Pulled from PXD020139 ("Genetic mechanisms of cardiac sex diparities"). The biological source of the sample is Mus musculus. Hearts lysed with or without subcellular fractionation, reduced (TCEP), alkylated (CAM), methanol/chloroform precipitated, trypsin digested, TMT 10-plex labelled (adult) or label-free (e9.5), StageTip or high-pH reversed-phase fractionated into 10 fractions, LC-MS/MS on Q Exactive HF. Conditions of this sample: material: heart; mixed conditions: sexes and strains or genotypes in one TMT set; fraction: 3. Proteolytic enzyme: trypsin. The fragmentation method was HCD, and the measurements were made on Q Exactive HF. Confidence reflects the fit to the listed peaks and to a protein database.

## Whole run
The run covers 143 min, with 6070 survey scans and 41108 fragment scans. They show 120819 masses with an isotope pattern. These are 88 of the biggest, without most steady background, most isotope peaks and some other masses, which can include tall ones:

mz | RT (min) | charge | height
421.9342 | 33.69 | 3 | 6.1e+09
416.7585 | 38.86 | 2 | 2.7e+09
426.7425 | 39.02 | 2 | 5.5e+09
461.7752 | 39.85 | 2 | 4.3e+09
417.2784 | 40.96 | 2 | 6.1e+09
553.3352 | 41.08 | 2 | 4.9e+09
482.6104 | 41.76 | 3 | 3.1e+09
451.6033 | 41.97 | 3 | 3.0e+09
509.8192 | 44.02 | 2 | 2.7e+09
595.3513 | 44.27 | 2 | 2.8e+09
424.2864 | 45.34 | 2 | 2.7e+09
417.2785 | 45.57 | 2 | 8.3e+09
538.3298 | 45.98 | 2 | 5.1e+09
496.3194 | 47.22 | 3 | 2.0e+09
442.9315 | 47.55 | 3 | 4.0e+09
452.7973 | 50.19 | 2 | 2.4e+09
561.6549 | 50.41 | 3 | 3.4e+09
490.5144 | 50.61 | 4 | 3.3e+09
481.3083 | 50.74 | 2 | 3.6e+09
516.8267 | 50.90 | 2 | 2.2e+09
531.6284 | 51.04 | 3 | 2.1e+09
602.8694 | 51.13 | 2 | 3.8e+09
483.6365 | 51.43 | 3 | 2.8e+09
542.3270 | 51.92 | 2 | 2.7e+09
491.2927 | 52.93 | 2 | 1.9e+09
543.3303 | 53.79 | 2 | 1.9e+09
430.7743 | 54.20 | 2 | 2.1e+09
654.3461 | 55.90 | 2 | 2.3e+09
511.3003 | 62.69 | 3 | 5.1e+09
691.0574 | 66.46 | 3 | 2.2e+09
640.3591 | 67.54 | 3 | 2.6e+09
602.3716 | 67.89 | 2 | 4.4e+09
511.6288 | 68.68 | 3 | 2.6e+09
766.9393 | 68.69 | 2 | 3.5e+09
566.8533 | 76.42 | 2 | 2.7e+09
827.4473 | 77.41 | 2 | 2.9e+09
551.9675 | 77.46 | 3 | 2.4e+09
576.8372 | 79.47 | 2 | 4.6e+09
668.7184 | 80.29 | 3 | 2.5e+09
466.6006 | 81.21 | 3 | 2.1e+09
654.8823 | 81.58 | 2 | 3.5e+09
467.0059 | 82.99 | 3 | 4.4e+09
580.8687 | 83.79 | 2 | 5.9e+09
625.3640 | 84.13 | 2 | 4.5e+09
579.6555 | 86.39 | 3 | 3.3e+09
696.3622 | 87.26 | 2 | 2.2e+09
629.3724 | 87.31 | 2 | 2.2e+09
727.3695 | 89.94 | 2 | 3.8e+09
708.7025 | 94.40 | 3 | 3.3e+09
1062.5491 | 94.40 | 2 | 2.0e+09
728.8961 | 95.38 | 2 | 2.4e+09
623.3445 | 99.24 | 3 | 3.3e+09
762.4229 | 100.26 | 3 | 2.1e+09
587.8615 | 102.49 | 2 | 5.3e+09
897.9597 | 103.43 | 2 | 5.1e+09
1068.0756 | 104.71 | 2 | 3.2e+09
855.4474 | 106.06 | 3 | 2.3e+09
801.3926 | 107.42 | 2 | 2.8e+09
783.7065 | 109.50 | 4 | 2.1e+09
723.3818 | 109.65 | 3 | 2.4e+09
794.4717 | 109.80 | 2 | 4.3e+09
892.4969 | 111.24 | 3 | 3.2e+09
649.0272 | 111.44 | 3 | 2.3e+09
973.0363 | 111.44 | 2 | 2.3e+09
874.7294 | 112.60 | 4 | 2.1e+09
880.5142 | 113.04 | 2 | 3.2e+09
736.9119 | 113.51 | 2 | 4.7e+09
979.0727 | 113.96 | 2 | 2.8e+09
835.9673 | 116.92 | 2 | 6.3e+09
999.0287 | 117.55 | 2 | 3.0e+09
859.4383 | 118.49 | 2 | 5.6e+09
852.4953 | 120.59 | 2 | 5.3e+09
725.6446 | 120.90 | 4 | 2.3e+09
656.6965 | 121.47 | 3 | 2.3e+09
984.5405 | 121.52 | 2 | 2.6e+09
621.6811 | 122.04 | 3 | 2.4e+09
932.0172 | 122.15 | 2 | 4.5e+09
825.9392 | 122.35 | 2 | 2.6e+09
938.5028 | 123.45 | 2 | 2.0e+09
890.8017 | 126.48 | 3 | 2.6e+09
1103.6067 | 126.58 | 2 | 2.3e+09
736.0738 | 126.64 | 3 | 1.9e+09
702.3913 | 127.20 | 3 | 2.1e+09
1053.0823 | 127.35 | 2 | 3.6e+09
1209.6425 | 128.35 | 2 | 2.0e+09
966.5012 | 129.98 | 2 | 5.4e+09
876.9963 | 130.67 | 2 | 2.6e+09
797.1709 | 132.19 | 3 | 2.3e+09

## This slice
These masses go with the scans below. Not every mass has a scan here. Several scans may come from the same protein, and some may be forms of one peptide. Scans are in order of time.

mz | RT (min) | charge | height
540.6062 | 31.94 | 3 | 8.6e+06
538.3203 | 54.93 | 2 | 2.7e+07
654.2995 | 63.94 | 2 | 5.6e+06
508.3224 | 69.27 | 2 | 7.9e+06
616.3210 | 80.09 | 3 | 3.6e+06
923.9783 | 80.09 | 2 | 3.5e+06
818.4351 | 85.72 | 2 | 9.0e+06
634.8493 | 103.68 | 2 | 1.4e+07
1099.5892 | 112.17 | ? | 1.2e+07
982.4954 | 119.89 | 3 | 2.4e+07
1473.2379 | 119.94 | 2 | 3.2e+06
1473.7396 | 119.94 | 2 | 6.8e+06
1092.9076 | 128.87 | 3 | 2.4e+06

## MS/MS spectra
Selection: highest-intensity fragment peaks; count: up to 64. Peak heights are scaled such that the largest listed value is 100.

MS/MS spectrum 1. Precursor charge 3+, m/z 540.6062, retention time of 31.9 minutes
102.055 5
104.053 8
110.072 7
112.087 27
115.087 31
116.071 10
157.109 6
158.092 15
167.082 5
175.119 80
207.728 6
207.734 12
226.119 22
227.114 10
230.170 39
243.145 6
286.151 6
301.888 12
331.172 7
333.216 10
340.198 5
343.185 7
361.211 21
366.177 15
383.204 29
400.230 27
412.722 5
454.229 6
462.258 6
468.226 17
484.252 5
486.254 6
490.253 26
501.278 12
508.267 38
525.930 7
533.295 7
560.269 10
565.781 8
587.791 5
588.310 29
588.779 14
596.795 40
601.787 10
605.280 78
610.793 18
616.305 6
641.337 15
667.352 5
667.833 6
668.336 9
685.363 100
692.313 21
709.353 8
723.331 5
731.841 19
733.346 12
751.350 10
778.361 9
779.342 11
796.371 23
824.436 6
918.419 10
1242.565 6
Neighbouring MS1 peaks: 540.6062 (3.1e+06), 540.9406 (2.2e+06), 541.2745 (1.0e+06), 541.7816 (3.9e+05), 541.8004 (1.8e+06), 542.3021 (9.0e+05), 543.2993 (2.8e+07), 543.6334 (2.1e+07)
Fragment ions: imm E (102.055) | imm M (104.053) | imm R-NH3 (112.087) | y1-H2O (157.109) | y1-NH3 (158.092) | y1 (175.119) | internal PQ (226.119) | intact tag (230.170) | y2-NH3 (286.151) | internal SSR (331.172) | a1 (333.216) | y6^2 (343.185) | b1 (361.211) | y3-NH3 (383.204) | y3 (400.230) | y7-NH3^2 (412.722) | a2 (462.258) | b6^2 (468.226) | y4-NH3 (484.252) | b2 (490.253) | y4 (501.278) | y9^2 (508.267) | b8^2 (560.269) | y10^2 (565.781) | y5 (588.310) | b9-H2O^2 (601.787) | b3 (605.280) | b9^2 (610.793) | y6-H2O (667.352) | y6-NH3 (668.336) | y6 (685.363) | b4 (692.313) | a5 (751.350) | b5 (779.342) | y7-NH3 (824.436) | b6-NH3 (918.419) | y11-NH3 (1242.565)
Possible sequences:
* (tmt)-MEDSSRPSTPQR [0.99]
From: Leiomodin-2 (Lmod2, Q3UHZ5)

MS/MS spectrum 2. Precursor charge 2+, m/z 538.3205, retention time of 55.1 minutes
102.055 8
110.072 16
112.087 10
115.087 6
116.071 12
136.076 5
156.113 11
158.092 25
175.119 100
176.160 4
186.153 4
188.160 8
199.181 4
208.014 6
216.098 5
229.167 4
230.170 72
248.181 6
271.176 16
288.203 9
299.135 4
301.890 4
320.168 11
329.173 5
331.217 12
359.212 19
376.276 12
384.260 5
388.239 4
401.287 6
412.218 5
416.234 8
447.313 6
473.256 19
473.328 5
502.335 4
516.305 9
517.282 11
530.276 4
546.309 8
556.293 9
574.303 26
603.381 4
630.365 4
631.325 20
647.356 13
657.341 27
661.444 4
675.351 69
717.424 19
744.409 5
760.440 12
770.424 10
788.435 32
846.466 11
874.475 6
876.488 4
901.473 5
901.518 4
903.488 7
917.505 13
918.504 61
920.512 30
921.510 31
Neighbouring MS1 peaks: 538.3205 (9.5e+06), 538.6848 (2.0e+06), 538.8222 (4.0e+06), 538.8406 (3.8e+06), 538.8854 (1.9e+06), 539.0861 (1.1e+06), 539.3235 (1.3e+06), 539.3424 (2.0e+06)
Fragment ions: imm E (102.055) | imm R-NH3 (112.087) | y1-NH3 (158.092) | y1 (175.119) | internal NT (216.098) | intact tag (230.170) | y2-NH3 (271.176) | y2 (288.203) | a1 (331.217) | b1 (359.212) | y3-NH3 (384.260) | y3 (401.287) | b2 (473.256) | y4 (502.335) | a3 (546.309) | b3-H2O (556.293) | b3 (574.303) | y5 (603.381) | a4 (647.356) | b4-H2O (657.341) | b4 (675.351) | y6 (717.424) | a5 (760.440) | b5-H2O (770.424) | b5 (788.435) | b6 (901.518)
Possible sequences:
* (tmt)-ENTTLLR [0.99]
From: Leiomodin-2 (Lmod2, Q3UHZ5)

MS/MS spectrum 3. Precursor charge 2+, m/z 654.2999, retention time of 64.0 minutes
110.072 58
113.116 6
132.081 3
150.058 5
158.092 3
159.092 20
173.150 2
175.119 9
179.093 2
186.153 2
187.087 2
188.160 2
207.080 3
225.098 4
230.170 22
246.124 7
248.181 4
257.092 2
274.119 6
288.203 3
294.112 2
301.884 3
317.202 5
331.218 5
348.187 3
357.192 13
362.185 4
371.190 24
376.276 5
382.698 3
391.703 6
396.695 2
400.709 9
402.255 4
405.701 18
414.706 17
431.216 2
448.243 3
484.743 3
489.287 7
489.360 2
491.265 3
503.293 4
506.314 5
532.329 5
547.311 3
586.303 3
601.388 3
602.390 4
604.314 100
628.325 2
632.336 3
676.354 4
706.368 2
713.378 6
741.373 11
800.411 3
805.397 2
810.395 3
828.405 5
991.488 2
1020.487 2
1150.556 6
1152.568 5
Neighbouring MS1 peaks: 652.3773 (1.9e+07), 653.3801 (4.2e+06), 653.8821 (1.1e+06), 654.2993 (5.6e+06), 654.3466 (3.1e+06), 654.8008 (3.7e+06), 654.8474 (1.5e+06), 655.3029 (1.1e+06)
Fragment ions: imm H (110.072) | y1 (150.058) | imm W (159.092) | y2 (207.080) | internal HS (225.098) | intact tag (230.170) | internal SW-CO (246.124) | internal SW (274.119) | y3 (294.112) | b1 (331.218) | b5-H2O^2 (362.185) | b5^2 (371.190) | b2 (402.255) | b6-H2O^2 (405.701) | b6^2 (414.706) | b3 (489.287) | b4-H2O (586.303) | b4 (604.314) | a5 (713.378) | b5 (741.373) | a6 (800.411) | b6-H2O (810.395) | b6 (828.405)
Possible sequences:
* (tmt)-TASDHSWSGM [0.99]
From: Isoform 2 of Spectrin beta chain, non-erythrocytic 1 (Sptbn1, Q62261-2)
Likely interfering peptide: (tmt)-SMVEEGTGLR, charge 2, m/z 654.35; its peaks: y1 (175.119) | y2 (288.203) | b2 (448.243) | y5 (503.293) | b3 (547.311) | y6 (632.336) | b4 (676.354) | b5 (805.397) | y9 (991.488) | b8 (1020.487)

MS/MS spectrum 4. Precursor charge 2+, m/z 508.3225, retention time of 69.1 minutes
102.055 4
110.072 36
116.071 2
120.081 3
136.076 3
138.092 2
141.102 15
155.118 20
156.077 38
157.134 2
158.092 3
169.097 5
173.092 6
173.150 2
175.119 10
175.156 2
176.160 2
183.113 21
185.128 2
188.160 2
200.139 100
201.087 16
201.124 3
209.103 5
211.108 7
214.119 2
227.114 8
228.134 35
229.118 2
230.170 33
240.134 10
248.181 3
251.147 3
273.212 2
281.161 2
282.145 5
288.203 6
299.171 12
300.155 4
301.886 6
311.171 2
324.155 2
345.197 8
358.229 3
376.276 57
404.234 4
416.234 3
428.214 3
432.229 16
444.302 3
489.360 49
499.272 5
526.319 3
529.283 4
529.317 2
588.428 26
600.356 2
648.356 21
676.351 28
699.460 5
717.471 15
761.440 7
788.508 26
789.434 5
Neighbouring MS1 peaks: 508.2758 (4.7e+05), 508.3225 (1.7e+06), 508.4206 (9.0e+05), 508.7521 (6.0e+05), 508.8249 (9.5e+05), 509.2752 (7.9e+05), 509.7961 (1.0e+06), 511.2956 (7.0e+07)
Fragment ions: imm E (102.055) | internal IA-CO (157.134) | internal AE-CO (173.092) | internal IA (185.128) | a2 (200.139) | internal AE (201.087) | internal EV-CO (201.124) | b2-NH3 (211.108) | b2 (228.134) | internal EV (229.118) | intact tag (230.170) | b3-H2O (281.161) | b3-NH3 (282.145) | b3 (299.171) | internal AEV (300.155) | y1 (376.276) | b4 (428.214) | y2 (489.360) | y3 (588.428) | y4-H2O (699.460) | y4 (717.471) | y5 (788.508)
Possible sequences:
* NIAEVIK(tmt) [0.98]
From: Leiomodin-2 (Lmod2, Q3UHZ5)

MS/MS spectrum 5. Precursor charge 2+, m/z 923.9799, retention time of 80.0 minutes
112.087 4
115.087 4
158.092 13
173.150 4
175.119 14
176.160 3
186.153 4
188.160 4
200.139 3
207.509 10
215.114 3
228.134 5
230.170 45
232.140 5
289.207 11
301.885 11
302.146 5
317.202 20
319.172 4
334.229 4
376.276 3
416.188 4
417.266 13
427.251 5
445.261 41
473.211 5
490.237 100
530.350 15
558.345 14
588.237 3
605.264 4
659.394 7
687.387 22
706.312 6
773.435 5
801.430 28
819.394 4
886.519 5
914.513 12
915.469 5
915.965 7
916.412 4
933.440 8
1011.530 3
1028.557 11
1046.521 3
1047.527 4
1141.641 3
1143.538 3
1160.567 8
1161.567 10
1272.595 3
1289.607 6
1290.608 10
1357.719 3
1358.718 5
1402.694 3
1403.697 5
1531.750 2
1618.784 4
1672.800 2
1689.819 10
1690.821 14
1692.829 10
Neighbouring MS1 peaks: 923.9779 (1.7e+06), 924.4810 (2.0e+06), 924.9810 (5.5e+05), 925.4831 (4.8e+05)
Fragment ions: imm R-NH3 (112.087) | y1-NH3 (158.092) | y1 (175.119) | internal NI-CO (200.139) | y2-NH3 (215.114) | internal NI (228.134) | intact tag (230.170) | y2 (232.140) | a1 (289.207) | y3-NH3 (302.146) | b1 (317.202) | y3 (319.172) | y4-NH3 (416.188) | a2 (417.266) | b2-H2O (427.251) | b2 (445.261) | y5-NH3 (473.211) | y5 (490.237) | a3 (530.350) | b3 (558.345) | y6-NH3 (588.237) | y6 (605.264) | a4 (659.394) | b4 (687.387) | y7 (706.312) | a5 (773.435) | b5 (801.430) | y8 (819.394) | a6 (886.519) | b6 (914.513) | precursor-NH3^2 (915.469) | precursor-NH3^2+i (915.965) | y9-NH3 (916.412) | y9 (933.440) | b7-NH3 (1011.530) | b7 (1028.557) | y10 (1046.521) | b8 (1141.641) | y11-NH3 (1143.538) | y11 (1160.567) | y11+i (1161.567) | y12 (1289.607) | y12+i (1290.608) | b10 (1357.719) | b10+i (1358.718) | y13 (1402.694)
Possible sequences:
* (tmt)-SQIENINLTN(deam)GNSGR [0.99]
From: Leiomodin-2 (Lmod2, Q3UHZ5)

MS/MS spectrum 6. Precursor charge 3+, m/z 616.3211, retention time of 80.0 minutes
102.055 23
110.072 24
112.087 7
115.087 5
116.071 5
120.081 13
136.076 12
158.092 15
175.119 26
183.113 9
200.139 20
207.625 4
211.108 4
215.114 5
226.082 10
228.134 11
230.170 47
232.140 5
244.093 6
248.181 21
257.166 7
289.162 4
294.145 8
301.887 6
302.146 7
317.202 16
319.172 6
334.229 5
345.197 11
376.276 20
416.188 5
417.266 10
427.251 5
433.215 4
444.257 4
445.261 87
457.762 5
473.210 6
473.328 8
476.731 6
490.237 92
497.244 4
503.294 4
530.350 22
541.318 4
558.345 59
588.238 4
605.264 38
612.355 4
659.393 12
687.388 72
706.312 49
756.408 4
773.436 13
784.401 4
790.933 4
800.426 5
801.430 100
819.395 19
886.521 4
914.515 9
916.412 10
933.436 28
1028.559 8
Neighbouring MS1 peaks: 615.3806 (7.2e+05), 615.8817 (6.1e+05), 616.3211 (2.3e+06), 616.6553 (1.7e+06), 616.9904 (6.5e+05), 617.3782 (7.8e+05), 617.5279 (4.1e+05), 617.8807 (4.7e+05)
The same neutral mass as scan 5, at another charge and at about the same time. The peaks in common include that scan's y1, y2, y3, y5, y6, y7, y8 and y9.
Fragment ions: imm E (102.055) | imm R-NH3 (112.087) | y1-NH3 (158.092) | y1 (175.119) | internal NI-CO (200.139) | y2-NH3 (215.114) | internal EN-H2O (226.082) | internal NI (228.134) | intact tag (230.170) | y2 (232.140) | internal EN (244.093) | y3-NH3 (302.146) | b1 (317.202) | y3 (319.172) | y4-NH3 (416.188) | a2 (417.266) | b2-H2O (427.251) | y4 (433.215) | b2 (445.261) | y5-NH3 (473.210) | y5 (490.237) | a3 (530.350) | b3-NH3 (541.318) | b3 (558.345) | y6-NH3 (588.238) | y6 (605.264) | a4 (659.393) | b4 (687.388) | y7 (706.312) | a5 (773.436) | b5-NH3 (784.401) | b5 (801.430) | y8 (819.395) | a6 (886.521) | b6 (914.515) | y9-NH3 (916.412) | y9 (933.436) | b7 (1028.559)
Possible sequences:
* (tmt)-SQIENINLTN(deam)GNSGR [0.99]
From: Leiomodin-2 (Lmod2, Q3UHZ5)

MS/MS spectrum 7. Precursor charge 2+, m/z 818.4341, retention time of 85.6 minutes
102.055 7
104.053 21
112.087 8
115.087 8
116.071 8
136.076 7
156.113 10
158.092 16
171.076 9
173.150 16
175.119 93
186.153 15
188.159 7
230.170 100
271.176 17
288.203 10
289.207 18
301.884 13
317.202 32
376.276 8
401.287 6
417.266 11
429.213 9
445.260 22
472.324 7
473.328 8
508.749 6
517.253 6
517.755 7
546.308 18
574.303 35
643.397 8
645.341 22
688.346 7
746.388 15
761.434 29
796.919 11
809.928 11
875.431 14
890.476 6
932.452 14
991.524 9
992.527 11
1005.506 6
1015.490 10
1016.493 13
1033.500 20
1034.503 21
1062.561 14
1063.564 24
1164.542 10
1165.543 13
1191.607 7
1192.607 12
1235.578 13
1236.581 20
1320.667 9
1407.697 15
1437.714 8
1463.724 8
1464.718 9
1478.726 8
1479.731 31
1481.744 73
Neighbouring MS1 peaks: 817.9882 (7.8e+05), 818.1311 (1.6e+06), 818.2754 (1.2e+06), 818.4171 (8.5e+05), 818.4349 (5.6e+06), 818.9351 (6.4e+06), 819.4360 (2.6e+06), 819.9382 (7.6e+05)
Fragment ions: imm E (102.055) | imm M (104.053) | imm R-NH3 (112.087) | y1-NH3 (158.092) | y1 (175.119) | intact tag (230.170) | y2-NH3 (271.176) | y2 (288.203) | a1 (289.207) | b1 (317.202) | y3 (401.287) | a2 (417.266) | b2 (445.260) | y4 (472.324) | a3 (546.308) | b3 (574.303) | b4 (645.341) | b5 (746.388) | y7 (761.434) | b6 (875.431) | y8 (890.476) | b7 (932.452) | y9 (991.524) | y9+i (992.527) | a8 (1005.506) | b8-H2O (1015.490) | b8-H2O+i (1016.493) | b8 (1033.500) | b8+i (1034.503) | y10 (1062.561) | b9 (1164.542) | b9+i (1165.543) | y11 (1191.607) | b10 (1235.578)
Possible sequences:
* (tmt)-SQEATEGTMALLR [0.75]

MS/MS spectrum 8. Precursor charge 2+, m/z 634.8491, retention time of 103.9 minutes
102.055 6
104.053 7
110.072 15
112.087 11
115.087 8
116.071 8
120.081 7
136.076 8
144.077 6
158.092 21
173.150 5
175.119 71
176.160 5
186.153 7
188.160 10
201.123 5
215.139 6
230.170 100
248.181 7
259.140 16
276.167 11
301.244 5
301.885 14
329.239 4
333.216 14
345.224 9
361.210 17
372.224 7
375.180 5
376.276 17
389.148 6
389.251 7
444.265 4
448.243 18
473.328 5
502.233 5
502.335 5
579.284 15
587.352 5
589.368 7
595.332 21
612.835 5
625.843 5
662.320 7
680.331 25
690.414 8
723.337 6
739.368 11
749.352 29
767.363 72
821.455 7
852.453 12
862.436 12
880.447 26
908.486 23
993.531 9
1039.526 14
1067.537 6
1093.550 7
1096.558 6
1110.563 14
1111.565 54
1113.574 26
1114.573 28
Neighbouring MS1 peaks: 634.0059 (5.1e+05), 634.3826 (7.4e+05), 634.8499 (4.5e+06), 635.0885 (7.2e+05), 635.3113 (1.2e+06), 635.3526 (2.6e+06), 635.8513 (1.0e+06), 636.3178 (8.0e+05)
Fragment ions: imm M (104.053) | imm R-NH3 (112.087) | y1-NH3 (158.092) | y1 (175.119) | internal SI (201.123) | internal LT (215.139) | intact tag (230.170) | y2-NH3 (259.140) | y2 (276.167) | a1 (333.216) | b1 (361.210) | y3-NH3 (372.224) | y3 (389.251) | b2 (448.243) | y4 (502.335) | b3 (579.284) | y5 (589.368) | precursor-H2O^2 (625.843) | b4-H2O (662.320) | b4 (680.331) | y6 (690.414) | a5 (739.368) | b5-H2O (749.352) | b5 (767.363) | y7 (821.455) | a6 (852.453) | b6-H2O (862.436) | b6 (880.447) | y8 (908.486) | b7 (993.531)
Possible sequences:
* (tmt)-MSMTSILTR [0.99]
From: Leiomodin-2 (Lmod2, Q3UHZ5)

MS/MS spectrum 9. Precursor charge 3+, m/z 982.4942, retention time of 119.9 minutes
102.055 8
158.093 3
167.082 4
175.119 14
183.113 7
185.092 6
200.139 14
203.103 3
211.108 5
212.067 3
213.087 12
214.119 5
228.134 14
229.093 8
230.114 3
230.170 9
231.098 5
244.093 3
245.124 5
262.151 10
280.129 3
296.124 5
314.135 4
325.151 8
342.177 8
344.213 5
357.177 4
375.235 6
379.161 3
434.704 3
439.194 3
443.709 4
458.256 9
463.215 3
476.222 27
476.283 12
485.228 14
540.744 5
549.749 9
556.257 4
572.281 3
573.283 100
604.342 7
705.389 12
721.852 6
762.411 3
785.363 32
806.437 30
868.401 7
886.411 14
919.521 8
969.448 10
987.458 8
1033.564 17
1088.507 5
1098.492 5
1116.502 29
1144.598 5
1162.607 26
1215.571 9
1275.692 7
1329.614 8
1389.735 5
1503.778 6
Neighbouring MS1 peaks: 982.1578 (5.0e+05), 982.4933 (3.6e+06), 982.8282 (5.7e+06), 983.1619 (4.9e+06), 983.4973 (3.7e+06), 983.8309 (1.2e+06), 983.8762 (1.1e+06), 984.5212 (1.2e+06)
Fragment ions: imm E (102.055) | y1-NH3 (158.093) | y1 (175.119) | internal DP-CO (185.092) | internal NL-CO (200.139) | internal TT (203.103) | internal DP (213.087) | internal VN (214.119) | internal NL (228.134) | internal NN (229.093) | internal TQ (230.114) | intact tag (230.170) | internal TE (231.098) | internal EN (244.093) | y2-NH3 (245.124) | y2 (262.151) | internal PDT-H2O (296.124) | internal PDT (314.135) | internal NLN (342.177) | b1 (344.213) | internal NIE (357.177) | y3 (375.235) | b2 (458.256) | y4 (476.283) | b3-NH3 (556.257) | b3 (573.283) | y5 (604.342) | y6 (705.389) | b5 (785.363) | y7 (806.437) | b6-H2O (868.401) | b6 (886.411) | y8 (919.521) | b7-H2O (969.448) | b7 (987.458) | y9 (1033.564) | a8 (1088.507) | b8-H2O (1098.492) | b8 (1116.502) | y10-H2O (1144.598) | y10 (1162.607) | b9 (1215.571) | y11 (1275.692) | b10 (1329.614) | y12 (1389.735) | y13 (1503.778)
Possible sequences:
* (tmt)-NNDPDTTEVNLNNIENITTQTLSR [0.99]
From: Leiomodin-2 (Lmod2, Q3UHZ5)

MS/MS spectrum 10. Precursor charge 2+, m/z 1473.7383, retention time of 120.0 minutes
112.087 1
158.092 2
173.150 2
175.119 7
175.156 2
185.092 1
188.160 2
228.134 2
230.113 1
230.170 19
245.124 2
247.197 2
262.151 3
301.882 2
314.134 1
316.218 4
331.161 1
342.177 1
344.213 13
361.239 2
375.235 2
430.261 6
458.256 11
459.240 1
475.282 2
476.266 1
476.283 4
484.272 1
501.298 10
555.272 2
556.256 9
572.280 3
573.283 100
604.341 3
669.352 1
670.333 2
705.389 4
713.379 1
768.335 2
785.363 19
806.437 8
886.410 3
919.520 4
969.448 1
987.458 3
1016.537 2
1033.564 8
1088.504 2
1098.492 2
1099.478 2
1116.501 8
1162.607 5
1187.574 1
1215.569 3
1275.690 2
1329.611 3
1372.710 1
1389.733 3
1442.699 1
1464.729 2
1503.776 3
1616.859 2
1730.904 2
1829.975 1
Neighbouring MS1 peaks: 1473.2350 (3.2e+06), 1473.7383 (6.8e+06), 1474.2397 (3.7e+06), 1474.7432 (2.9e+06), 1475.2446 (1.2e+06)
Fragment ions: imm R-NH3 (112.087) | y1-NH3 (158.092) | y1 (175.119) | internal NL (228.134) | internal TQ (230.113) | intact tag (230.170) | y2-NH3 (245.124) | y2 (262.151) | internal PDT (314.134) | a1 (316.218) | internal TTQ (331.161) | internal NLN (342.177) | b1 (344.213) | y3 (375.235) | a2 (430.261) | b2 (458.256) | y4 (476.283) | b3-H2O (555.272) | b3-NH3 (556.256) | b3 (573.283) | y5 (604.341) | b4 (670.333) | y6 (705.389) | b5-NH3 (768.335) | b5 (785.363) | y7 (806.437) | b6 (886.410) | y8 (919.520) | b7-H2O (969.448) | b7 (987.458) | y9-NH3 (1016.537) | y9 (1033.564) | a8 (1088.504) | b8-H2O (1098.492) | b8-NH3 (1099.478) | b8 (1116.501) | y10 (1162.607) | a9 (1187.574) | b9 (1215.569) | y11 (1275.690) | b10 (1329.611) | y12-NH3 (1372.710) | y12 (1389.733) | b11 (1442.699) | precursor-NH3^2 (1464.729) | y13 (1503.776) | y14 (1616.859) | y15 (1730.904) | y16 (1829.975)
Possible sequences:
* (tmt)-NNDPDTTEVNLNNIENITTQTLSR with an M+1 precursor [0.99]
From: Leiomodin-2 (Lmod2, Q3UHZ5)

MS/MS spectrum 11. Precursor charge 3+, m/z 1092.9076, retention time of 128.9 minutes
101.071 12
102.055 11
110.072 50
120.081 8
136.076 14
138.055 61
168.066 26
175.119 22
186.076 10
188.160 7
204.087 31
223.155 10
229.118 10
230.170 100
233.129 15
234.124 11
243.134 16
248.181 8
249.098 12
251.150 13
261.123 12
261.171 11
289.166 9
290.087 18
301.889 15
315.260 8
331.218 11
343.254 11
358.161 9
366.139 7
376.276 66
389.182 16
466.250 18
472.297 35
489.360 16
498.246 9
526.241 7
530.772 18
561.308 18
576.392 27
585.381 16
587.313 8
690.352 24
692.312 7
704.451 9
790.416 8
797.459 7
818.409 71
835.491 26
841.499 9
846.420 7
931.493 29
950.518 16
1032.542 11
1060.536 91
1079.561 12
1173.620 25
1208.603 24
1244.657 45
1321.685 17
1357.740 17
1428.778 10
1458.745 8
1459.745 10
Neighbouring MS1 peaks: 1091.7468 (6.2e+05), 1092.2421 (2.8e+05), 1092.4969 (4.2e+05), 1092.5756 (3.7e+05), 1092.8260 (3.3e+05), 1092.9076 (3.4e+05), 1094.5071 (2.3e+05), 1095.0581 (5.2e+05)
Fragment ions: imm Q (101.071) | imm E (102.055) | imm H (110.072) | imm Y (136.076) | internal HL-CO (223.155) | intact tag (230.170) | internal PY-CO (233.129) | internal LE (243.134) | internal HL (251.150) | internal PY (261.123) | b1 (331.218) | y1 (376.276) | internal PYQ (389.182) | y2 (489.360) | internal PYQH (526.241) | b3 (561.308) | y3 (576.392) | b4 (690.352) | y4 (704.451) | a5 (790.416) | b5 (818.409) | y5 (835.491) | b6 (931.493) | y6 (950.518) | a7 (1032.542) | b7 (1060.536) | y7 (1079.561) | b8 (1173.620) | y8 (1208.603) | b9 (1244.657) | y9 (1321.685) | b10 (1357.740) | b11 (1428.778) | y10 (1458.745) | y10+i (1459.745)
Possible sequences:
* (tmt)-TTEEQLEIALAPYQHLEEDMQSLK(tmt) with an M+2 precursor [0.99]
From: Microtubule-associated tumor suppressor candidate 2 homolog (Mtus2, Q3UHD3)

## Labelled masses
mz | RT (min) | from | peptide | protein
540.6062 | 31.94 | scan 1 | (tmt)-MEDSSRPSTPQR | Lmod2
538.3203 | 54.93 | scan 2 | (tmt)-ENTTLLR | Lmod2
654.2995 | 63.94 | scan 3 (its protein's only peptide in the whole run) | (tmt)-TASDHSWSGM | Sptbn1 (rests on one peptide)
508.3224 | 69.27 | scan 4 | NIAEVIK(tmt) | Lmod2
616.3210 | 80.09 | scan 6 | (tmt)-SQIENINLTN(deam)GNSGR | Lmod2
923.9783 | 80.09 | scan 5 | (tmt)-SQIENINLTN(deam)GNSGR | Lmod2
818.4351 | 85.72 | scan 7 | (tmt)-SQEATEGTMALLR (uncertain) | -
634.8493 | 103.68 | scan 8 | (tmt)-MSMTSILTR | Lmod2
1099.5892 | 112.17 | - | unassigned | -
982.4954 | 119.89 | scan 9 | (tmt)-NNDPDTTEVNLNNIENITTQTLSR | Lmod2
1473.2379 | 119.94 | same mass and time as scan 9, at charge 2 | (tmt)-NNDPDTTEVNLNNIENITTQTLSR | Lmod2
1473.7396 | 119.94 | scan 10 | (tmt)-NNDPDTTEVNLNNIENITTQTLSR with an M+1 precursor | Lmod2
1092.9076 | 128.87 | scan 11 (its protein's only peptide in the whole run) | (tmt)-TTEEQLEIALAPYQHLEEDMQSLK(tmt) with an M+2 precursor | Mtus2 (rests on one peptide)

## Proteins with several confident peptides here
- Scans 1, 2, 4, 5, 6, 8, 9 and 10: 6 peptides of Leiomodin-2 (Lmod2, Q3UHZ5). These scans cover residues 172-186, 215-238, 331-337, 349-357, 461-467 and 511-522 of its 550 residues.